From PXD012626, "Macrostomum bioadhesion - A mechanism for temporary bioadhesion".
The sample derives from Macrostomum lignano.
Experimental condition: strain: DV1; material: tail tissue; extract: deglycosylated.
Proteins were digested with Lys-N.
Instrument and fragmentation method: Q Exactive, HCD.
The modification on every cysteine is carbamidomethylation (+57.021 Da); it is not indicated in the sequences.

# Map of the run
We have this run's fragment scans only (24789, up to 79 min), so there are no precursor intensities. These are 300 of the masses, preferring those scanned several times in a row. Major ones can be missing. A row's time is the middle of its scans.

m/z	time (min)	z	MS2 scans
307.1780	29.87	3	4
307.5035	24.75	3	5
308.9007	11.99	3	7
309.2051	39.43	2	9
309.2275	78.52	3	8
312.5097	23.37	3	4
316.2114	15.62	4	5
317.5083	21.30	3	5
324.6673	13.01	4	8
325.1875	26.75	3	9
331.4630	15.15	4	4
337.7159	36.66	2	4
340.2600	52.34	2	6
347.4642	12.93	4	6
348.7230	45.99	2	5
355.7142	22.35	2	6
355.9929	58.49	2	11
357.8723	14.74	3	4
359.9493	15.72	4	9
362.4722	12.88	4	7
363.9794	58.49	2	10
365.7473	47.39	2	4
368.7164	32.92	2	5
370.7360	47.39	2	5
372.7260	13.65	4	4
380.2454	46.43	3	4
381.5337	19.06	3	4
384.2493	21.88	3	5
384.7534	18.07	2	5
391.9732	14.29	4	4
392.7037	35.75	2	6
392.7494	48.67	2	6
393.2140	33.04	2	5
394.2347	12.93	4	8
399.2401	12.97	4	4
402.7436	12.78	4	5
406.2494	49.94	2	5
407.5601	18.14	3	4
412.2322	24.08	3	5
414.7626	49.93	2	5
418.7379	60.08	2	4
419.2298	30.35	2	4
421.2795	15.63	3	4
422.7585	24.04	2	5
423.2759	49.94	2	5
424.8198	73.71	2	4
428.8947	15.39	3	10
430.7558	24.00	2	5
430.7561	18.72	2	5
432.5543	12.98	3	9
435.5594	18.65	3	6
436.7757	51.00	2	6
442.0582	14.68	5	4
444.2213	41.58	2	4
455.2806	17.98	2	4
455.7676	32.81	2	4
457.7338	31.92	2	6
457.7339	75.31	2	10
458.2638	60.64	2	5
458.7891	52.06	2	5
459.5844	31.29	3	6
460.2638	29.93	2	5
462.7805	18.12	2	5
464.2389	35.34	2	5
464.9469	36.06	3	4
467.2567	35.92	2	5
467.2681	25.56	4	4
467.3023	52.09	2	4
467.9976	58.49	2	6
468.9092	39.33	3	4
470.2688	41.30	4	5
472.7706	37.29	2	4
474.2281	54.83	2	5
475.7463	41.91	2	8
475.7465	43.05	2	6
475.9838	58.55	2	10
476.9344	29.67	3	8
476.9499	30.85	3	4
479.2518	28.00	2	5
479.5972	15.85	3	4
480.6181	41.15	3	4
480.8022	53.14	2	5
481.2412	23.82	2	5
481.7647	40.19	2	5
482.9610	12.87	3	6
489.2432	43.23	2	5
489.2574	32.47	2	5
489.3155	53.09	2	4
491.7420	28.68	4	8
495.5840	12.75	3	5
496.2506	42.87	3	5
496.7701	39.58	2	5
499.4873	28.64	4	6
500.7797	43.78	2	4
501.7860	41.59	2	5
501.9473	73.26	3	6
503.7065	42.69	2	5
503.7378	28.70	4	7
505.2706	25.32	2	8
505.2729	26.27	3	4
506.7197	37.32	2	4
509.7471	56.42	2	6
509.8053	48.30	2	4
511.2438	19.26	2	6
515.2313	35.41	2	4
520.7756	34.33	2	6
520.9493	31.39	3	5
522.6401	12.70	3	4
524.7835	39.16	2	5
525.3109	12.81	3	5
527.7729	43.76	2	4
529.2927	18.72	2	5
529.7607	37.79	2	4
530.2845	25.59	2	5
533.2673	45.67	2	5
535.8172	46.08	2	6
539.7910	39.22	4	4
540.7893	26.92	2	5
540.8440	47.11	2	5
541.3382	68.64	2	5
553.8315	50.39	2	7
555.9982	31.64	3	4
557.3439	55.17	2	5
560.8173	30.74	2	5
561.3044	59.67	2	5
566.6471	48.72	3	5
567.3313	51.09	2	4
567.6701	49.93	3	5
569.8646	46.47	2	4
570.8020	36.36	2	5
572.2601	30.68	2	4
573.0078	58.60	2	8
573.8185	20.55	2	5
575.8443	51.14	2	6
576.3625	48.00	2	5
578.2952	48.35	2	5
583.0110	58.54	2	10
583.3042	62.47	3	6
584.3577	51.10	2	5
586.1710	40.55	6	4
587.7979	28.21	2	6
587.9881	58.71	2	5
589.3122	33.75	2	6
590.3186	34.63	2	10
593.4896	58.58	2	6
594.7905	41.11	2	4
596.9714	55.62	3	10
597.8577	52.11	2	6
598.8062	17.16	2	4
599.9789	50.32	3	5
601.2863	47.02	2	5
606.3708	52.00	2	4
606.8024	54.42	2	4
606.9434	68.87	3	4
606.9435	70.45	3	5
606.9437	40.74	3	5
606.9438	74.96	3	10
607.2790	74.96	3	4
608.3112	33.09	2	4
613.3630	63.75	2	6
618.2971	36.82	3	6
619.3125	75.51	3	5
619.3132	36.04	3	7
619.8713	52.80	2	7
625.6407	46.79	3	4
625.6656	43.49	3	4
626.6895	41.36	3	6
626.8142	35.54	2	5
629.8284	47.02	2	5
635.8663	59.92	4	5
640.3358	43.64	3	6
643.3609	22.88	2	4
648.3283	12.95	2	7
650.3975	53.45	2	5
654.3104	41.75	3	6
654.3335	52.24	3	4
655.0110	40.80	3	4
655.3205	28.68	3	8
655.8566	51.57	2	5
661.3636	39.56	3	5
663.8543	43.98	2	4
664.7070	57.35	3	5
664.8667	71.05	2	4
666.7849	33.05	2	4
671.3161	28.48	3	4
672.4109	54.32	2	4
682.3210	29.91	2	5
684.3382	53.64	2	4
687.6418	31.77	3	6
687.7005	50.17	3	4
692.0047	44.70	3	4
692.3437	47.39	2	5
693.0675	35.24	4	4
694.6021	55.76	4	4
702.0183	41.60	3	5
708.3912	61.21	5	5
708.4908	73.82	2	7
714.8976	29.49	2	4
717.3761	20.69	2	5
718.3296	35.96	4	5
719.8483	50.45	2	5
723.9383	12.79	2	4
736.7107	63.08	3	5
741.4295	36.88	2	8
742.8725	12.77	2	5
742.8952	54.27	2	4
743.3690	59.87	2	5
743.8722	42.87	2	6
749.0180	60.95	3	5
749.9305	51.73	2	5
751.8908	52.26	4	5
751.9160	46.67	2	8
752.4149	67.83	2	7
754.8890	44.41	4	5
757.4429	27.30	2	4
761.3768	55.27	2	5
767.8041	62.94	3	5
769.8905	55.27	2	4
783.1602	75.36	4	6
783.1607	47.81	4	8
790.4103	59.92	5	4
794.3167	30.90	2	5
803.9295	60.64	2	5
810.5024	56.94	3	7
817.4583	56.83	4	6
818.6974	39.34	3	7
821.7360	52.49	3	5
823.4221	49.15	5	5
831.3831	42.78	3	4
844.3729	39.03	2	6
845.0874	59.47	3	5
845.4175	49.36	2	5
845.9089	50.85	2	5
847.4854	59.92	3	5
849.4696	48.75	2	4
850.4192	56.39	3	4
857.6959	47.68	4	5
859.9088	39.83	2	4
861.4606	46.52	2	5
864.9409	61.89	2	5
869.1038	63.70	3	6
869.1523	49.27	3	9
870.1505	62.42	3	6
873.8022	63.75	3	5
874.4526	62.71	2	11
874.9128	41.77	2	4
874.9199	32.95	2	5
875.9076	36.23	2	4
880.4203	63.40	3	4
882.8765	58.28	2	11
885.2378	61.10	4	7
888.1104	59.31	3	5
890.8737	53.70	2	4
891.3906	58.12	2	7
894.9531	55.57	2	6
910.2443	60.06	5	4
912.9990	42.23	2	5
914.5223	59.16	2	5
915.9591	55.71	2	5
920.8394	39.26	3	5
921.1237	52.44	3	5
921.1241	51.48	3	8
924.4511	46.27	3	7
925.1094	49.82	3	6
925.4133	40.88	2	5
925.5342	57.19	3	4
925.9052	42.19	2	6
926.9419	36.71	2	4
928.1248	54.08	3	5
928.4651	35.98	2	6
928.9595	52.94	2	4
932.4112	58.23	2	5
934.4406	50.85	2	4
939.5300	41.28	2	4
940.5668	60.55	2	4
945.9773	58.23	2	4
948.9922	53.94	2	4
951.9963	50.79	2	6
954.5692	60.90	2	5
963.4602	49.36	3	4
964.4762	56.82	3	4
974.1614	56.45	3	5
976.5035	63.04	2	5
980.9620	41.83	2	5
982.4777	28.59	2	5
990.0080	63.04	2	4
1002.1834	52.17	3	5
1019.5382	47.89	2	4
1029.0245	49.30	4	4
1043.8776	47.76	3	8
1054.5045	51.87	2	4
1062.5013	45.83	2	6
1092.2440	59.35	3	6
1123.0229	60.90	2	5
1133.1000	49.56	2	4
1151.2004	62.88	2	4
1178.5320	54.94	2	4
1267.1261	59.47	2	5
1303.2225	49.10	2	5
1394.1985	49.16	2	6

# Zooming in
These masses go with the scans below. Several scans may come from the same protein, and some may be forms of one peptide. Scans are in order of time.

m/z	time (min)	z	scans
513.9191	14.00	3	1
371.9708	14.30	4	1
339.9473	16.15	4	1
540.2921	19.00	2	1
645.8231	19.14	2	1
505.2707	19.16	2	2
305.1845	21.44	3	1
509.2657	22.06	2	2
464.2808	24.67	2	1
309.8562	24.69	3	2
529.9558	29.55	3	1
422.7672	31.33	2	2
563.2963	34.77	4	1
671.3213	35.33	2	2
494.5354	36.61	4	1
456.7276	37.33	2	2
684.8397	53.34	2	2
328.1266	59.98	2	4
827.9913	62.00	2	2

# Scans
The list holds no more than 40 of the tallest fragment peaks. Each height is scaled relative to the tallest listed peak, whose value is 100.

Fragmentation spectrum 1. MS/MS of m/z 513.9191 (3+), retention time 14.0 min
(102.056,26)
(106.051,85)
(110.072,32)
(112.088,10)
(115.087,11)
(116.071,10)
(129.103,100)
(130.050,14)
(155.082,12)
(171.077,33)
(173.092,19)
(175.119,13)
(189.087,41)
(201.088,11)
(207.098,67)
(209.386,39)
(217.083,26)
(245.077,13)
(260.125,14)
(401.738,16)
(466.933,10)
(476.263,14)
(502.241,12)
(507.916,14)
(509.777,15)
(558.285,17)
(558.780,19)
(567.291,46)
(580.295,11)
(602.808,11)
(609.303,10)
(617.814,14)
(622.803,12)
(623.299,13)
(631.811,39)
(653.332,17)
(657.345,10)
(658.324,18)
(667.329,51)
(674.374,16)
Best match: KARNFGKDTDEATS
Chance of being right: 99%
Protein: Reticulocalbin-3 (A0A1I8GA22)
Explained peaks: 102.056 is imm E; 106.051 is y1+; 112.088 is imm R-NH3; 155.082 is internal-AT-H2O; 173.092 is internal-AT; 189.087 is y2-H2O+; 201.088 is internal-EA; 207.098 is y2+; 217.083 is internal-DT; 245.077 is internal-DE; 260.125 is y3-H2O+; 401.738 is b7++; 507.916 is prec-H2O+++; 509.777 is b9++; 558.285 is b10-H2O++; 558.780 is b10-NH3++; 567.291 is b10++; 622.803 is b11-H2O++; 623.299 is b11-NH3++; 631.811 is b11++; 657.345 is b6-NH3+; 658.324 is b12-H2O++; 667.329 is b12++; 674.374 is b6+

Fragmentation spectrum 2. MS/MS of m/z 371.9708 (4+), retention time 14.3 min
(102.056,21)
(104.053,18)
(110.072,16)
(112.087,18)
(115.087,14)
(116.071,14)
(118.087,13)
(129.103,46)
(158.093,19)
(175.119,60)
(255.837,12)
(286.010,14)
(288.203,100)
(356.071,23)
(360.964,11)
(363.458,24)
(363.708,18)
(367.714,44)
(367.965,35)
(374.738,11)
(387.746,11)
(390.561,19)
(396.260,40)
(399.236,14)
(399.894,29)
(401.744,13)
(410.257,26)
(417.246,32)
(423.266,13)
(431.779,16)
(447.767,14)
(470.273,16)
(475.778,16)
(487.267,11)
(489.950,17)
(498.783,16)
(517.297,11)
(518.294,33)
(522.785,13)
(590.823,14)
Best match: KRRAPRAMTEIR
Chance of being right: 99%
Protein: Large ribosomal subunit protein eL31 (BOX15_Mlig004813g1, A0A267GV10)
Explained peaks: 102.056 is imm E; 104.053 is imm M; 112.087 is imm R-NH3; 158.093 is y1-NH3+; 175.119 is y1+; 255.837 is b6+++; 288.203 is y2+; 367.714 is prec-NH3++++; 367.965 is prec-NH3++++ M+1; 374.738 is b6-NH3++; 399.236 is y3-H2O+; 399.894 is b10+++; 410.257 is b7-NH3++; 417.246 is y3+; 475.778 is b8-NH3++; 487.267 is y8++; 518.294 is y4+; 522.785 is y9++; 590.823 is b10-NH3++

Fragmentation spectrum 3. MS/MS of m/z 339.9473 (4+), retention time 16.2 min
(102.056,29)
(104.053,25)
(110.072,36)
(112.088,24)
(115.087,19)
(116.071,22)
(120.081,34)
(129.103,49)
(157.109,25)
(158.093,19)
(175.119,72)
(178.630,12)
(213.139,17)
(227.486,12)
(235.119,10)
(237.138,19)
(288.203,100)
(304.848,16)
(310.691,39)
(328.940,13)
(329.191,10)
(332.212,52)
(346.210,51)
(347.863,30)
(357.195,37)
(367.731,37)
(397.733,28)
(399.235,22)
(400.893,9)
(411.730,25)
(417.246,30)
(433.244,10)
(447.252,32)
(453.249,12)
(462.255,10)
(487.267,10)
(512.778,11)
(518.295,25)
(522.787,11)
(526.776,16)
Against scan 2, this peptide measures about 128.09 Da lighter. Shared peaks include that scan's y1+, y2+, y3+, y4+, y8++ and y9++. Shifted by that mass, divided by the ion's charge: that scan's b6+++ to 213.139 (b5+++ here), b10+++ to 357.195 (b9+++ here).
Best match: RRAPRAMTEIR
Chance of being right: 99%
Protein: Large ribosomal subunit protein eL31 (BOX15_Mlig004813g1, A0A267GV10)
Explained peaks: 102.056 is imm E; 104.053 is imm M; 112.088 is imm R-NH3; 157.109 is b2++; 158.093 is y1-NH3+; 175.119 is y1+; 213.139 is b5+++; 288.203 is y2+; 310.691 is b5-NH3++; 346.210 is b6-NH3++; 357.195 is b9+++; 399.235 is y3-H2O+; 400.893 is y10+++; 411.730 is b7-NH3++; 417.246 is y3+; 462.255 is b8-NH3++; 487.267 is y8++; 518.295 is y4+; 522.787 is y9++; 526.776 is b9-NH3++

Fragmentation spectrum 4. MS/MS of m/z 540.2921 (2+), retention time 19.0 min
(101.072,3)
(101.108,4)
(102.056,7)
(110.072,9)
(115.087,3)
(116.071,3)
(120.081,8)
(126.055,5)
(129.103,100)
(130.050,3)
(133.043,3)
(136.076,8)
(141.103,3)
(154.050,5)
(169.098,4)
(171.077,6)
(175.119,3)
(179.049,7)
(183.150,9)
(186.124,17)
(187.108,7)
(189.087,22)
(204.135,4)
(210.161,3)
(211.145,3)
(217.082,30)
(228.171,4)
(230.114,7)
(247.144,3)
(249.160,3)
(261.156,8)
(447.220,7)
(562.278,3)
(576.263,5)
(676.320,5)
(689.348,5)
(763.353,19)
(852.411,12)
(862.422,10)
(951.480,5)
Best match: KVYLEGEGKG
Chance of being right: 99%
Protein: Uncharacterized protein (BOX15_Mlig007242g1, A0A267GDQ4)
Explained peaks: 101.108 is a1+; 102.056 is imm E; 136.076 is imm Y; 186.124 is y2-H2O+; 187.108 is y2-NH3+; 204.135 is y2+; 210.161 is b2-H2O+; 211.145 is b2-NH3+; 228.171 is b2+; 261.156 is y3+; 447.220 is y5+; 576.263 is y6+; 689.348 is y7+; 852.411 is y8+; 951.480 is y9+

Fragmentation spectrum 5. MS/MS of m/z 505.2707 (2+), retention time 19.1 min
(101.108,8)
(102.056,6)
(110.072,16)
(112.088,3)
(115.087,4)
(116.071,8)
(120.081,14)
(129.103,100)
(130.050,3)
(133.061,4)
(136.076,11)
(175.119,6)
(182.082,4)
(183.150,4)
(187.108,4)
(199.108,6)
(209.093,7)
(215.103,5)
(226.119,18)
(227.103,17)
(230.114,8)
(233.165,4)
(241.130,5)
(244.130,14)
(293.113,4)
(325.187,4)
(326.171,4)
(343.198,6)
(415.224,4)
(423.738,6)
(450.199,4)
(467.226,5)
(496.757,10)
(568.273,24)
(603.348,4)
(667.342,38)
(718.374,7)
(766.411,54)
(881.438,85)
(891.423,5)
Best match: KDVVTREY
Chance of being right: 99%
Protein: Large ribosomal subunit protein eL31 (BOX15_Mlig004813g1, A0A267GV10)
Explained peaks: 101.108 is a1+; 102.056 is imm E; 112.088 is imm R-NH3; 136.076 is imm Y; 182.082 is y1+; 187.108 is internal-DV-CO; 215.103 is internal-DV; 226.119 is b2-H2O+; 227.103 is b2-NH3+; 244.130 is b2+; 293.113 is y2-H2O+; 325.187 is b3-H2O+; 326.171 is b3-NH3+; 343.198 is b3+; 450.199 is y3-NH3+; 467.226 is y3+; 496.757 is prec-NH3++; 568.273 is y4+; 667.342 is y5+; 766.411 is y6+; 881.438 is y7+

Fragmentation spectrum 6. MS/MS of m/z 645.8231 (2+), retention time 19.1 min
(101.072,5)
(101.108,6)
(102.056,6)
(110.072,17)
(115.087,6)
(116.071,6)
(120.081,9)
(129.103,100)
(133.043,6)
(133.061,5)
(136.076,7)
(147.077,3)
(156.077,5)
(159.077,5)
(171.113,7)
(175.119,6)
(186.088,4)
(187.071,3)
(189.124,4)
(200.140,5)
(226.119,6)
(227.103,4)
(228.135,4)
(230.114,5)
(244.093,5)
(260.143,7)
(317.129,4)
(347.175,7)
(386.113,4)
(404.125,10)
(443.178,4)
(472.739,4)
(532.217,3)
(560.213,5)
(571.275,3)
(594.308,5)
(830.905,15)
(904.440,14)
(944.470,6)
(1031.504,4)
Best match: KMSPEESKANLG
Chance of being right: 90%
Protein: Reticulocalbin-3 (A0A1I8GA22)
Explained peaks: 101.108 is a1+; 102.056 is imm E; 171.113 is y2-H2O+; 189.124 is y2+; 260.143 is b2+; 347.175 is b3+; 472.739 is y9++; 944.470 is y9+; 1031.504 is y10+

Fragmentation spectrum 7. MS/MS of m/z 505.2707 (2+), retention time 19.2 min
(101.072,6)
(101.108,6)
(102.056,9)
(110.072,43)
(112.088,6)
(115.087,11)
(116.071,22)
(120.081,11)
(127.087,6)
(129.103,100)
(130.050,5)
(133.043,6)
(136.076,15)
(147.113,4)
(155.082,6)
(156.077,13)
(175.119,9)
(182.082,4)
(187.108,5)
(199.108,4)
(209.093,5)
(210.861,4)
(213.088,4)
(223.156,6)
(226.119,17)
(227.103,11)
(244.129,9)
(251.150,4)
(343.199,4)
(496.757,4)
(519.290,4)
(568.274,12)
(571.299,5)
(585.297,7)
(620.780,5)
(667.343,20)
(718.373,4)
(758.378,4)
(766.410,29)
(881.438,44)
Same precursor as scan 5 and at about the same time. Shared peaks include scan 5's b2+, b3+, y1+, y4+, y5+, y6+ and y7+.
Best match: KDVVTREY
Chance of being right: 99%
Protein: Large ribosomal subunit protein eL31 (BOX15_Mlig004813g1, A0A267GV10)
Explained peaks: 101.108 is a1+; 102.056 is imm E; 112.088 is imm R-NH3; 136.076 is imm Y; 182.082 is y1+; 226.119 is b2-H2O+; 227.103 is b2-NH3+; 244.129 is b2+; 343.199 is b3+; 496.757 is prec-NH3++; 568.274 is y4+; 667.343 is y5+; 766.410 is y6+; 881.438 is y7+

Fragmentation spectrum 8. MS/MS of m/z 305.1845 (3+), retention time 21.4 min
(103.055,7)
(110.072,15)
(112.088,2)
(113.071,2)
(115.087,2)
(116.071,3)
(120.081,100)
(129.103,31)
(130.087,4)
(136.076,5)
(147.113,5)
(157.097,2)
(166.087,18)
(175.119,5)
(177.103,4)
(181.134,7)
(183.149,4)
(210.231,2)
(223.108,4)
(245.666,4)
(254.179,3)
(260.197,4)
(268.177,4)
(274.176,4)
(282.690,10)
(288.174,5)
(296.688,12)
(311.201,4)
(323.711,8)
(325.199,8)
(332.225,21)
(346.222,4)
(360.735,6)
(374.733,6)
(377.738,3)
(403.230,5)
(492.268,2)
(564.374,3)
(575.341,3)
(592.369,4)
Best match: KRIHGVGF
Chance of being right: 99%
Protein: a variant or close relative of Large ribosomal subunit protein eL31 (BOX15_Mlig004813g1, A0A267GV10)
Explained peaks: 110.072 is imm H; 112.088 is imm R-NH3; 120.081 is imm F; 129.103 is internal-GV-CO; 157.097 is internal-GV; 166.087 is y1+; 223.108 is y2+; 268.177 is b4++; 288.174 is b5-NH3++; 296.688 is b5++; 346.222 is b6++; 374.733 is b7++; 564.374 is a5+; 575.341 is b5-NH3+; 592.369 is b5+

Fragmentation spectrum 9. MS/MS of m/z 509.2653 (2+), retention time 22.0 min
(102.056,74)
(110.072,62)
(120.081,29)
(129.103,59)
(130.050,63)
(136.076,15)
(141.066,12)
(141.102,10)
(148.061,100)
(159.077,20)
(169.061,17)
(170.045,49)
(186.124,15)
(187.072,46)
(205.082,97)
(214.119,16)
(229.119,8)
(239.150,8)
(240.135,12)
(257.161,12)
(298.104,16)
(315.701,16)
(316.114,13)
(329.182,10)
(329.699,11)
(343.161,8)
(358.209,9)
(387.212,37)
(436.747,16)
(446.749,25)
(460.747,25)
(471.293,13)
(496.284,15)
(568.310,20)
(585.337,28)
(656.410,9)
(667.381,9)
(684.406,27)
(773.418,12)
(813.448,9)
Best match: KQTINVEGE
Chance of being right: 99%
Protein: Large ribosomal subunit protein eL31 (BOX15_Mlig004813g1, A0A267GV10)
Explained peaks: 102.056 is imm E; 130.050 is y1-H2O+; 148.061 is y1+; 186.124 is internal-NV-CO; 187.072 is y2-H2O+; 205.082 is y2+; 214.119 is internal-NV; 229.119 is internal-VE; 239.150 is b2-H2O+; 240.135 is b2-NH3+; 257.161 is b2+; 316.114 is y3-H2O+; 329.182 is internal-TIN; 343.161 is internal-NVE; 358.209 is b3+; 471.293 is b4+; 568.310 is b5-NH3+; 585.337 is b5+; 656.410 is a6+; 667.381 is b6-NH3+; 684.406 is b6+; 813.448 is b7+

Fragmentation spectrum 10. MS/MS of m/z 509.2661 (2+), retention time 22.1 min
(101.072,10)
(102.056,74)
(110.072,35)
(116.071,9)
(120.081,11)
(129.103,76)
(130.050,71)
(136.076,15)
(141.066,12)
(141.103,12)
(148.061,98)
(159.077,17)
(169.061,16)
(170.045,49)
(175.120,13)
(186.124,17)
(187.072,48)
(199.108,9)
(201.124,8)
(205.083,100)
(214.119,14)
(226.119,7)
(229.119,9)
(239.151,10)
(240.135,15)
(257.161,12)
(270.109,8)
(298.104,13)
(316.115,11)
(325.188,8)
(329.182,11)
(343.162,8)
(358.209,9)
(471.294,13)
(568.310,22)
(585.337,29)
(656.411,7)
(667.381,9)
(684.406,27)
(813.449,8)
The same precursor as scan 9 and at about the same time. Recurring here: that scan's b2+, b3+, b4+, b5+, b6+, b7+, y1+ and y2+.
Best match: KQTINVEGE
Chance of being right: 99%
Protein: Large ribosomal subunit protein eL31 (BOX15_Mlig004813g1, A0A267GV10)
Explained peaks: 101.072 is imm Q; 102.056 is imm E; 130.050 is y1-H2O+; 148.061 is y1+; 186.124 is internal-NV-CO; 187.072 is y2-H2O+; 201.124 is internal-VE-CO; 205.083 is y2+; 214.119 is internal-NV; 229.119 is internal-VE; 239.151 is b2-H2O+; 240.135 is b2-NH3+; 257.161 is b2+; 316.115 is y3-H2O+; 329.182 is internal-TIN; 343.162 is internal-NVE; 358.209 is b3+; 471.294 is b4+; 568.310 is b5-NH3+; 585.337 is b5+; 656.411 is a6+; 667.381 is b6-NH3+; 684.406 is b6+; 813.449 is b7+

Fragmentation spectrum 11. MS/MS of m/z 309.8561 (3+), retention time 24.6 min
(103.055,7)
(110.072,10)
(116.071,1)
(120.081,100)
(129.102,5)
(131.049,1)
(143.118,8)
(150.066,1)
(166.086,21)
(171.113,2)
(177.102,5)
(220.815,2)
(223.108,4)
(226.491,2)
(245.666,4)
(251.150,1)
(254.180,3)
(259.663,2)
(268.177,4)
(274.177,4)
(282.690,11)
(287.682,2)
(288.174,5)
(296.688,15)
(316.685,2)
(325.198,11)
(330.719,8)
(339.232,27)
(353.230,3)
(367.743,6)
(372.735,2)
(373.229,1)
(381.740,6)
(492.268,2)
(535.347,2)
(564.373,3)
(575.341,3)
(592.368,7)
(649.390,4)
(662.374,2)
Best match: KRIHGIGF
Chance of being right: 99%
Protein: Large ribosomal subunit protein eL31 (BOX15_Mlig004813g1, A0A267GV10)
Explained peaks: 110.072 is imm H; 120.081 is imm F; 143.118 is internal-GI-CO; 166.086 is y1+; 171.113 is internal-GI; 223.108 is y2+; 251.150 is internal-IH; 259.663 is b4-NH3++; 268.177 is b4++; 287.682 is b5-H2O++; 288.174 is b5-NH3++; 296.688 is b5++; 353.230 is b6++; 372.735 is b7-H2O++; 373.229 is b7-NH3++; 381.740 is b7++; 535.347 is b4+; 564.373 is a5+; 575.341 is b5-NH3+; 592.368 is b5+

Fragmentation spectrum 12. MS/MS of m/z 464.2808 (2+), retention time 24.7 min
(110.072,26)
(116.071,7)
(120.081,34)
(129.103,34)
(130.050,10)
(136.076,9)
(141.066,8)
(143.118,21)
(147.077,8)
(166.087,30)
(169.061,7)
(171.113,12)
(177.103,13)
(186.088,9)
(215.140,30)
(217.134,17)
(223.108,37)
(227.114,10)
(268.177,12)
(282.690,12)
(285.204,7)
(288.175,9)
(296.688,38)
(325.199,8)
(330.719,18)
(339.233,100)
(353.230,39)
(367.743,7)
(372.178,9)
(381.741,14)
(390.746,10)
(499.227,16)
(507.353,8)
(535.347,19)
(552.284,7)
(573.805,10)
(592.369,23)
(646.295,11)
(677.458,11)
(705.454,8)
Same neutral mass as scan 11, in a different charge state and at about the same time. The peaks in common include scan 11's b4+, b4++, b5+, b5++, b6++, b7++, y1+ and y2+.
Best match: KRIHGIGF
Chance of being right: 99%
Protein: Large ribosomal subunit protein eL31 (BOX15_Mlig004813g1, A0A267GV10)
Explained peaks: 110.072 is imm H; 120.081 is imm F; 143.118 is internal-GI-CO; 166.087 is y1+; 171.113 is internal-GI; 223.108 is y2+; 268.177 is b4++; 285.204 is b2+; 288.175 is b5-NH3++; 296.688 is b5++; 353.230 is b6++; 381.741 is b7++; 507.353 is a4+; 535.347 is b4+; 592.369 is b5+; 677.458 is a6+; 705.454 is b6+

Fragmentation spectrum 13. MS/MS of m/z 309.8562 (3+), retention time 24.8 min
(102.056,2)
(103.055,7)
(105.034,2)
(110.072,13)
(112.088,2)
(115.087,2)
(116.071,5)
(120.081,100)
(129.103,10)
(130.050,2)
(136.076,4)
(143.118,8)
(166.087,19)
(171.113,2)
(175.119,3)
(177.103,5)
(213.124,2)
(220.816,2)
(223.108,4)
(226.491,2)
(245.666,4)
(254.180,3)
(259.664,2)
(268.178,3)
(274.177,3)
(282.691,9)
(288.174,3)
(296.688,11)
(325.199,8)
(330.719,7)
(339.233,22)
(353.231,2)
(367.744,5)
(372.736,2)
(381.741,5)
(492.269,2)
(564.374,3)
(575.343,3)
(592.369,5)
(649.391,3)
Same neutral mass as scan 12, in a different charge state and at about the same time. The peaks in common include scan 12's b4++, b5+, b5++, b6++, b7++, y1+ and y2+.
Best match: KRIHGIGF
Chance of being right: 99%
Protein: Large ribosomal subunit protein eL31 (BOX15_Mlig004813g1, A0A267GV10)
Explained peaks: 110.072 is imm H; 112.088 is imm R-NH3; 120.081 is imm F; 143.118 is internal-GI-CO; 166.087 is y1+; 171.113 is internal-GI; 223.108 is y2+; 259.664 is b4-NH3++; 268.178 is b4++; 288.174 is b5-NH3++; 296.688 is b5++; 353.231 is b6++; 372.736 is b7-H2O++; 381.741 is b7++; 564.374 is a5+; 575.343 is b5-NH3+; 592.369 is b5+

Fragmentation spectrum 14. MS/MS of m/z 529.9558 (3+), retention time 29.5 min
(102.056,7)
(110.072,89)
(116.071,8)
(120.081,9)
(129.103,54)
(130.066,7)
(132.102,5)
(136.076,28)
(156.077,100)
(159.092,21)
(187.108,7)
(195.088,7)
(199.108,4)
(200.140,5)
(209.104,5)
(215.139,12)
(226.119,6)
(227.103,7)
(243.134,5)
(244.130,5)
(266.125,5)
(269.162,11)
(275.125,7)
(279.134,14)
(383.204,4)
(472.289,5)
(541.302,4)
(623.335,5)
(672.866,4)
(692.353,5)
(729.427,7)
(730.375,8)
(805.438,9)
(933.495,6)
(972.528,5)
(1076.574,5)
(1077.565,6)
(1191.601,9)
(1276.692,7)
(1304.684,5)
Best match: KDVVTREYTINLH
Chance of being right: 99%
Protein: Large ribosomal subunit protein eL31 (BOX15_Mlig004813g1, A0A267GV10)
Explained peaks: 102.056 is imm E; 110.072 is imm H; 136.076 is imm Y; 156.077 is y1+; 215.139 is internal-TI; 226.119 is b2-H2O+; 227.103 is b2-NH3+; 244.130 is b2+; 269.162 is y2+; 383.204 is y3+; 623.335 is y10++; 672.866 is y11++; 730.375 is y12++

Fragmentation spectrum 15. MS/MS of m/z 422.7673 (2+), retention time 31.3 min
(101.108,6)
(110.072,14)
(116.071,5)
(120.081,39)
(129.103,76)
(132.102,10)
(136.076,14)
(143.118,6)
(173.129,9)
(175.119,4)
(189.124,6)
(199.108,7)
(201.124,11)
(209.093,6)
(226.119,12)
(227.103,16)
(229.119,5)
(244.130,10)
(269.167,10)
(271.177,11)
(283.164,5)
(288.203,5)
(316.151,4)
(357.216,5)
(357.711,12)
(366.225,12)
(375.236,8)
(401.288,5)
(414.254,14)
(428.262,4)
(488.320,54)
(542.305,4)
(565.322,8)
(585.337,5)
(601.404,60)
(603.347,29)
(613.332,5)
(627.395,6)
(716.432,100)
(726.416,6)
Best match: KDISIRL
Chance of being right: 99%
Protein: Uncharacterized protein (BOX15_Mlig007242g1, A0A267GDQ4)
Explained peaks: 101.108 is a1+; 132.102 is y1+; 173.129 is internal-IS-CO; 201.124 is internal-IS; 226.119 is b2-H2O+; 227.103 is b2-NH3+; 229.119 is internal-DI; 244.130 is b2+; 271.177 is y2-NH3+; 288.203 is y2+; 316.151 is internal-DIS; 357.216 is b3+; 401.288 is y3+; 414.254 is prec-NH3++; 488.320 is y4+; 601.404 is y5+; 716.432 is y6+

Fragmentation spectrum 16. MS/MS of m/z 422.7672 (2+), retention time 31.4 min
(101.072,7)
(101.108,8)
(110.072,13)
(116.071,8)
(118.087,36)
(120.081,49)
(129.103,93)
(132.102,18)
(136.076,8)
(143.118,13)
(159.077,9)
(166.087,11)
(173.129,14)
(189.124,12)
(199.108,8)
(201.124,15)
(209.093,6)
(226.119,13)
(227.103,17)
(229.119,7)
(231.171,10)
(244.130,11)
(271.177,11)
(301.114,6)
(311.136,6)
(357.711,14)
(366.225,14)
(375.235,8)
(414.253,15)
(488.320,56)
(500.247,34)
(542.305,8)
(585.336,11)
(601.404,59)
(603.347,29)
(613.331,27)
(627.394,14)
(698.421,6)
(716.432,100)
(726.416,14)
Same precursor as scan 15 and at about the same time. The peaks in common include that scan's b2+, y1+, y4+, y5+ and y6+.
Best match: KDISIRL
Chance of being right: 90%
Protein: Uncharacterized protein (BOX15_Mlig007242g1, A0A267GDQ4)
Explained peaks: 101.108 is a1+; 132.102 is y1+; 226.119 is b2-H2O+; 227.103 is b2-NH3+; 244.130 is b2+; 271.177 is y2-NH3+; 414.253 is prec-NH3++; 488.320 is y4+; 601.404 is y5+; 698.421 is y6-H2O+; 716.432 is y6+

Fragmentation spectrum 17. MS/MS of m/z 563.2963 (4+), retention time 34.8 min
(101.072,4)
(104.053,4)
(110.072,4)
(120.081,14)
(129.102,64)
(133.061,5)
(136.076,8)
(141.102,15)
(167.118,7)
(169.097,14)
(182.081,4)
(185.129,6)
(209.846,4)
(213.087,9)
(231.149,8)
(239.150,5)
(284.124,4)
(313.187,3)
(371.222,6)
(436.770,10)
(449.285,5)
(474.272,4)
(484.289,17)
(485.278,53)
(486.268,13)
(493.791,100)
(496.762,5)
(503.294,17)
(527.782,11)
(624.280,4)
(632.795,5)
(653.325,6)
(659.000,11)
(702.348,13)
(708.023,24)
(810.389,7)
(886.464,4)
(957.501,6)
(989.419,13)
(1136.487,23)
Best match: KFAERMMGTPDVRLDTRLN
Chance of being right: 90%
Protein: Large ribosomal subunit protein eL31 (BOX15_Mlig004813g1, A0A267GV10)
Explained peaks: 104.053 is imm M; 120.081 is imm F; 133.061 is y1+; 213.087 is internal-PD; 484.289 is internal-DVRL; 486.268 is y4-NH3+; 493.791 is y8++; 503.294 is y4+; 624.280 is b11-NH3++; 632.795 is b11++; 659.000 is y17+++; 708.023 is y18+++

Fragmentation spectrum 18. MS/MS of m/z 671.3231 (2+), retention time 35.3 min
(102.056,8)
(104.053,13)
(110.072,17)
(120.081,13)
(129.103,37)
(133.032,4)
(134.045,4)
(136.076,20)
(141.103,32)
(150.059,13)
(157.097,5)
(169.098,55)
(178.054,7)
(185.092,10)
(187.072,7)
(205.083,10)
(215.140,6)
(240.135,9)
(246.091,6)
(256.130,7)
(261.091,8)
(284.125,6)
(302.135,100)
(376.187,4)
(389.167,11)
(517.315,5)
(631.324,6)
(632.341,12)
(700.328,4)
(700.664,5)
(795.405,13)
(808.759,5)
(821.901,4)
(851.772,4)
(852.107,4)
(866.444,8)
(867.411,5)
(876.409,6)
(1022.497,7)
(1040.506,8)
Best match: KQFLDYASSPAD
Chance of being right: 99%
Protein: Reticulocalbin-3 (A0A1I8GA22)
Explained peaks: 120.081 is imm F; 134.045 is y1+; 136.076 is imm Y; 141.103 is internal-PA-CO; 157.097 is internal-SP-CO; 169.098 is internal-PA; 185.092 is internal-SP; 187.072 is y2-H2O+; 205.083 is y2+; 240.135 is b2-NH3+; 256.130 is internal-SPA; 284.125 is y3-H2O+; 302.135 is y3+; 376.187 is internal-FLD; 389.167 is y4+; 517.315 is b4+; 632.341 is b5+; 795.405 is b6+; 866.444 is b7+; 1022.497 is b9-H2O+; 1040.506 is b9+

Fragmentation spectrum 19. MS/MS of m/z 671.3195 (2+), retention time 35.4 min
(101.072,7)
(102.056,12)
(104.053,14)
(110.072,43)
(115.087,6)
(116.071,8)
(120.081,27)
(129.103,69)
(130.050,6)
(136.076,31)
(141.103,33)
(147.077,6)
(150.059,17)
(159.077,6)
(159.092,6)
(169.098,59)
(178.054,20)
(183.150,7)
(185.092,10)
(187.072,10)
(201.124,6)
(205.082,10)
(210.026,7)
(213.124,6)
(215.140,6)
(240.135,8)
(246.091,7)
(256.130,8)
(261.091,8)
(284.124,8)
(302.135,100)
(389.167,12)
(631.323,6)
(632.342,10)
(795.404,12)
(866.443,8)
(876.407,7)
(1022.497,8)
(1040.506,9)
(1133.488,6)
The same precursor as scan 18 and at about the same time. Shared peaks include that scan's b5+, b6+, b7+, b9+, y2+, y3+ and y4+.
Best match: KQFLDYASSPAD
Chance of being right: 99%
Protein: Reticulocalbin-3 (A0A1I8GA22)
Explained peaks: 101.072 is imm Q; 120.081 is imm F; 136.076 is imm Y; 187.072 is y2-H2O+; 205.082 is y2+; 240.135 is b2-NH3+; 256.130 is internal-SPA; 284.124 is y3-H2O+; 302.135 is y3+; 389.167 is y4+; 632.342 is b5+; 795.404 is b6+; 866.443 is b7+; 1022.497 is b9-H2O+; 1040.506 is b9+

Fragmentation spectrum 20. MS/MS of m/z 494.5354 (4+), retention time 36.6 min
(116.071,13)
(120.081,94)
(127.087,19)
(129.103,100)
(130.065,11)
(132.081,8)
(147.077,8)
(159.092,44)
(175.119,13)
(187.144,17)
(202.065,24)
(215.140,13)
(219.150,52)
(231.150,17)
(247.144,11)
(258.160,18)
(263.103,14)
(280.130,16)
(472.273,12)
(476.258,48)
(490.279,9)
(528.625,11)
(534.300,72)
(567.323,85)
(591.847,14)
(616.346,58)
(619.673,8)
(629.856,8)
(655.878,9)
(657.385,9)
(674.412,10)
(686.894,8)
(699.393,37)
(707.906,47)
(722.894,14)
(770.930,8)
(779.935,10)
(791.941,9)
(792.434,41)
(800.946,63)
Best match: KFVWSQGVRNVPFRVR
Chance of being right: 90%
Protein: Large ribosomal subunit protein eL31 (BOX15_Mlig004813g1, A0A267GV10)
Explained peaks: 120.081 is imm F; 159.092 is imm W; 175.119 is y1+; 219.150 is internal-FV-CO; 247.144 is internal-FV; 258.160 is b2-H2O+; 472.273 is y12+++; 490.279 is prec-NH3++++; 534.300 is y13+++; 567.323 is y14+++; 591.847 is y10-NH3++; 616.346 is y15+++; 655.878 is y11-NH3++; 657.385 is y5-NH3+; 674.412 is y5+; 699.393 is y12-NH3++; 707.906 is y12++; 791.941 is y13-H2O++; 792.434 is y13-NH3++; 800.946 is y13++

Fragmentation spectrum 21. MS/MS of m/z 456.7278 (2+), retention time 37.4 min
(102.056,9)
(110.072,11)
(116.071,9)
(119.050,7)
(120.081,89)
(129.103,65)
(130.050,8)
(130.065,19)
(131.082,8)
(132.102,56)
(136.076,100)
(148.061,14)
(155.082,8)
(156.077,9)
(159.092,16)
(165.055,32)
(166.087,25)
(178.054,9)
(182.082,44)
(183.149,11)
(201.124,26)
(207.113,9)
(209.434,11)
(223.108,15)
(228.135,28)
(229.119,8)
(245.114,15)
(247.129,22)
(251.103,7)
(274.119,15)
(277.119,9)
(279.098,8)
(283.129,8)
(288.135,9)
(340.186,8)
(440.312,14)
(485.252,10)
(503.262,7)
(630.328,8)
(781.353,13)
Best match: unidentified

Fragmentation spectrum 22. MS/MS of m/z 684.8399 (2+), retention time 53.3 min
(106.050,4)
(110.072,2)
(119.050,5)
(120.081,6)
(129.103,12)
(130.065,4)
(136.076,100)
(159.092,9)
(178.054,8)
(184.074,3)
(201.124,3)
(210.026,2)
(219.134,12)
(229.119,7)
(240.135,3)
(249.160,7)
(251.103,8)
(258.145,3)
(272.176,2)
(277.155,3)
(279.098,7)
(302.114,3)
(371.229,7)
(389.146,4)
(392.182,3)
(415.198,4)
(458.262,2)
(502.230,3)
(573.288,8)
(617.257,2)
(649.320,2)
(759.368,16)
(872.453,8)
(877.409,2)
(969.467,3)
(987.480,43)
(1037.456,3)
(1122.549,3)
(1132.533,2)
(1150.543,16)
Best match: KELSDWIDYIS
Chance of being right: 99%
Protein: Reticulocalbin-3 (A0A1I8GA22)
Explained peaks: 106.050 is y1+; 136.076 is imm Y; 159.092 is imm W; 201.124 is y2-H2O+; 219.134 is y2+; 229.119 is internal-ID; 240.135 is b2-H2O+; 249.160 is internal-YI-CO; 251.103 is internal-DY-CO; 258.145 is b2+; 277.155 is internal-YI; 279.098 is internal-DY; 302.114 is internal-DW; 371.229 is b3+; 389.146 is internal-SDW; 392.182 is internal-IDY; 415.198 is internal-DWI; 458.262 is b4+; 502.230 is internal-LSDW; 573.288 is b5+; 759.368 is b6+; 872.453 is b7+; 969.467 is b8-H2O+; 987.480 is b8+; 1122.549 is a9+; 1132.533 is b9-H2O+; 1150.543 is b9+

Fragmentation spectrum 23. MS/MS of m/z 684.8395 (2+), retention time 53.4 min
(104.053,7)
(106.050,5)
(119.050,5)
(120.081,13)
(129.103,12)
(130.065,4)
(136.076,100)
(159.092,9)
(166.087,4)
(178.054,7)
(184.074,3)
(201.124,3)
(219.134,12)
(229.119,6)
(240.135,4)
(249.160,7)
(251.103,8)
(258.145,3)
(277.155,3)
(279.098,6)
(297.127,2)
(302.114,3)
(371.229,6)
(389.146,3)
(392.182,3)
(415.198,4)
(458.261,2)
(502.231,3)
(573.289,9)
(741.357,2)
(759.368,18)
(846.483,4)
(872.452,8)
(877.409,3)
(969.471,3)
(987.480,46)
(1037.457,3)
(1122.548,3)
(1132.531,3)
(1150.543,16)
Same precursor as scan 22 and at about the same time. The peaks in common include that scan's b4+, b5+, b6+, b7+, b8+, b9+, y1+ and y2+.
Best match: KELSDWIDYIS
Chance of being right: 99%
Protein: Reticulocalbin-3 (A0A1I8GA22)
Explained peaks: 106.050 is y1+; 136.076 is imm Y; 159.092 is imm W; 201.124 is y2-H2O+; 219.134 is y2+; 229.119 is internal-ID; 240.135 is b2-H2O+; 249.160 is internal-YI-CO; 251.103 is internal-DY-CO; 258.145 is b2+; 277.155 is internal-YI; 279.098 is internal-DY; 302.114 is internal-DW; 371.229 is b3+; 389.146 is internal-SDW; 392.182 is internal-IDY; 415.198 is internal-DWI; 458.261 is b4+; 502.231 is internal-LSDW; 573.289 is b5+; 741.357 is b6-H2O+; 759.368 is b6+; 872.452 is b7+; 969.471 is b8-H2O+; 987.480 is b8+; 1122.548 is a9+; 1132.531 is b9-H2O+; 1150.543 is b9+

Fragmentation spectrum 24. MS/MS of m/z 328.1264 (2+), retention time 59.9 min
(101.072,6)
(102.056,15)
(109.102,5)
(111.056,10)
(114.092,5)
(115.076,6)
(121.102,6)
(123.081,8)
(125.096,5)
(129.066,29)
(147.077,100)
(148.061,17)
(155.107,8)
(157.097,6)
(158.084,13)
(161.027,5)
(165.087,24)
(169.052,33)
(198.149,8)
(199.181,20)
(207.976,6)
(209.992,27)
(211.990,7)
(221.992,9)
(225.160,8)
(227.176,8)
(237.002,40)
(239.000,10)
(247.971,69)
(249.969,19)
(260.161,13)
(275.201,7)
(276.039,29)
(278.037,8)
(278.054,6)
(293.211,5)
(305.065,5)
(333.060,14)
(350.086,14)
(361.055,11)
Best match: no peptide assigned

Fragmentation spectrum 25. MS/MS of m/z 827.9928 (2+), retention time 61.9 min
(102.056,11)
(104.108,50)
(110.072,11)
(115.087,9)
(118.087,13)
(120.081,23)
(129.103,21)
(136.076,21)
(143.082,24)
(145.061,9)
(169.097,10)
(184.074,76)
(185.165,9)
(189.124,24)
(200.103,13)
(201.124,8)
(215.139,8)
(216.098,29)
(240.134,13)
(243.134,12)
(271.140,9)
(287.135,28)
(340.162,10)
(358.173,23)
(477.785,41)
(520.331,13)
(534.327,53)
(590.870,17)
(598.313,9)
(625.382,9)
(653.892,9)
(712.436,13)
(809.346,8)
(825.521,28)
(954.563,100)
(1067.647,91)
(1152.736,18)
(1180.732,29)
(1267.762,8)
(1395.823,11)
Best match: VITRELIEIISGAAAV
Chance of being right: 99%
Protein: Uncharacterized protein (BOX15_Mlig007242g1, A0A267GDQ4)
Explained peaks: 102.056 is imm E; 115.087 is internal-AA-CO; 118.087 is y1+; 143.082 is internal-AA; 145.061 is internal-SG; 185.165 is a2+; 189.124 is y2+; 200.103 is internal-GAA; 201.124 is internal-IS; 215.139 is internal-IT; 216.098 is internal-SGA; 243.134 is internal-EL; 271.140 is internal-GAAA; 287.135 is internal-SGAA; 477.785 is b8++; 534.327 is b9++; 590.870 is b10++; 625.382 is b11-H2O++; 653.892 is b12-H2O++; 712.436 is b6+; 825.521 is b7+; 954.563 is b8+; 1067.647 is b9+; 1152.736 is a10+; 1180.732 is b10+; 1267.762 is b11+; 1395.823 is b13+

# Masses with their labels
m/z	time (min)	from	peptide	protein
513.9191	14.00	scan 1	KARNFGKDTDEATS	Reticulocalbin-3 (A0A1I8GA22)
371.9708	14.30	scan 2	KRRAPRAMTEIR	Large ribosomal subunit protein eL31 (A0A267GV10)
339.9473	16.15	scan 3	RRAPRAMTEIR	Large ribosomal subunit protein eL31 (A0A267GV10)
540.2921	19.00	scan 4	KVYLEGEGKG	Uncharacterized protein (A0A267GDQ4)
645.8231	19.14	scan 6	KMSPEESKANLG	Reticulocalbin-3 (A0A1I8GA22)
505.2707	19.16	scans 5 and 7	KDVVTREY	Large ribosomal subunit protein eL31 (A0A267GV10)
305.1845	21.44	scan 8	KRIHGVGF	a variant or close relative of Large ribosomal subunit protein eL31 (A0A267GV10)
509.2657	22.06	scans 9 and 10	KQTINVEGE	Large ribosomal subunit protein eL31 (A0A267GV10)
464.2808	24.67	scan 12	KRIHGIGF	Large ribosomal subunit protein eL31 (A0A267GV10)
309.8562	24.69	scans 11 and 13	KRIHGIGF	Large ribosomal subunit protein eL31 (A0A267GV10)
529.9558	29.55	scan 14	KDVVTREYTINLH	Large ribosomal subunit protein eL31 (A0A267GV10)
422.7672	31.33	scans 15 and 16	KDISIRL	Uncharacterized protein (A0A267GDQ4)
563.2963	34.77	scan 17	KFAERMMGTPDVRLDTRLN	Large ribosomal subunit protein eL31 (A0A267GV10)
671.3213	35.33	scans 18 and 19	KQFLDYASSPAD	Reticulocalbin-3 (A0A1I8GA22)
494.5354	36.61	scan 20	KFVWSQGVRNVPFRVR	Large ribosomal subunit protein eL31 (A0A267GV10)
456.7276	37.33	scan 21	not assigned	-
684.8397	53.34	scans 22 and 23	KELSDWIDYIS	Reticulocalbin-3 (A0A1I8GA22)
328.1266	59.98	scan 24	not assigned	-
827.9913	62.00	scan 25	VITRELIEIISGAAAV	Uncharacterized protein (A0A267GDQ4)

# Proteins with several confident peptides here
- Scans 1, 6, 18, 19, 22 and 23: 4 peptides of Reticulocalbin-3 (A0A1I8GA22). These scans cover residues 85-96, 113-123, 133-144 and 152-165 of its 330 residues.
- Scans 2, 3, 5, 7, 8, 9, 10, 11, 12, 13, 14, 17 and 20: 9 peptides of Large ribosomal subunit protein eL31 (BOX15_Mlig004813g1, A0A267GV10) or of its close relatives.
- Scans 4, 15, 16 and 25: 3 peptides of Uncharacterized protein (BOX15_Mlig007242g1, A0A267GDQ4). These scans cover residues 24-30, 110-119 and 276-291 of its 291 residues.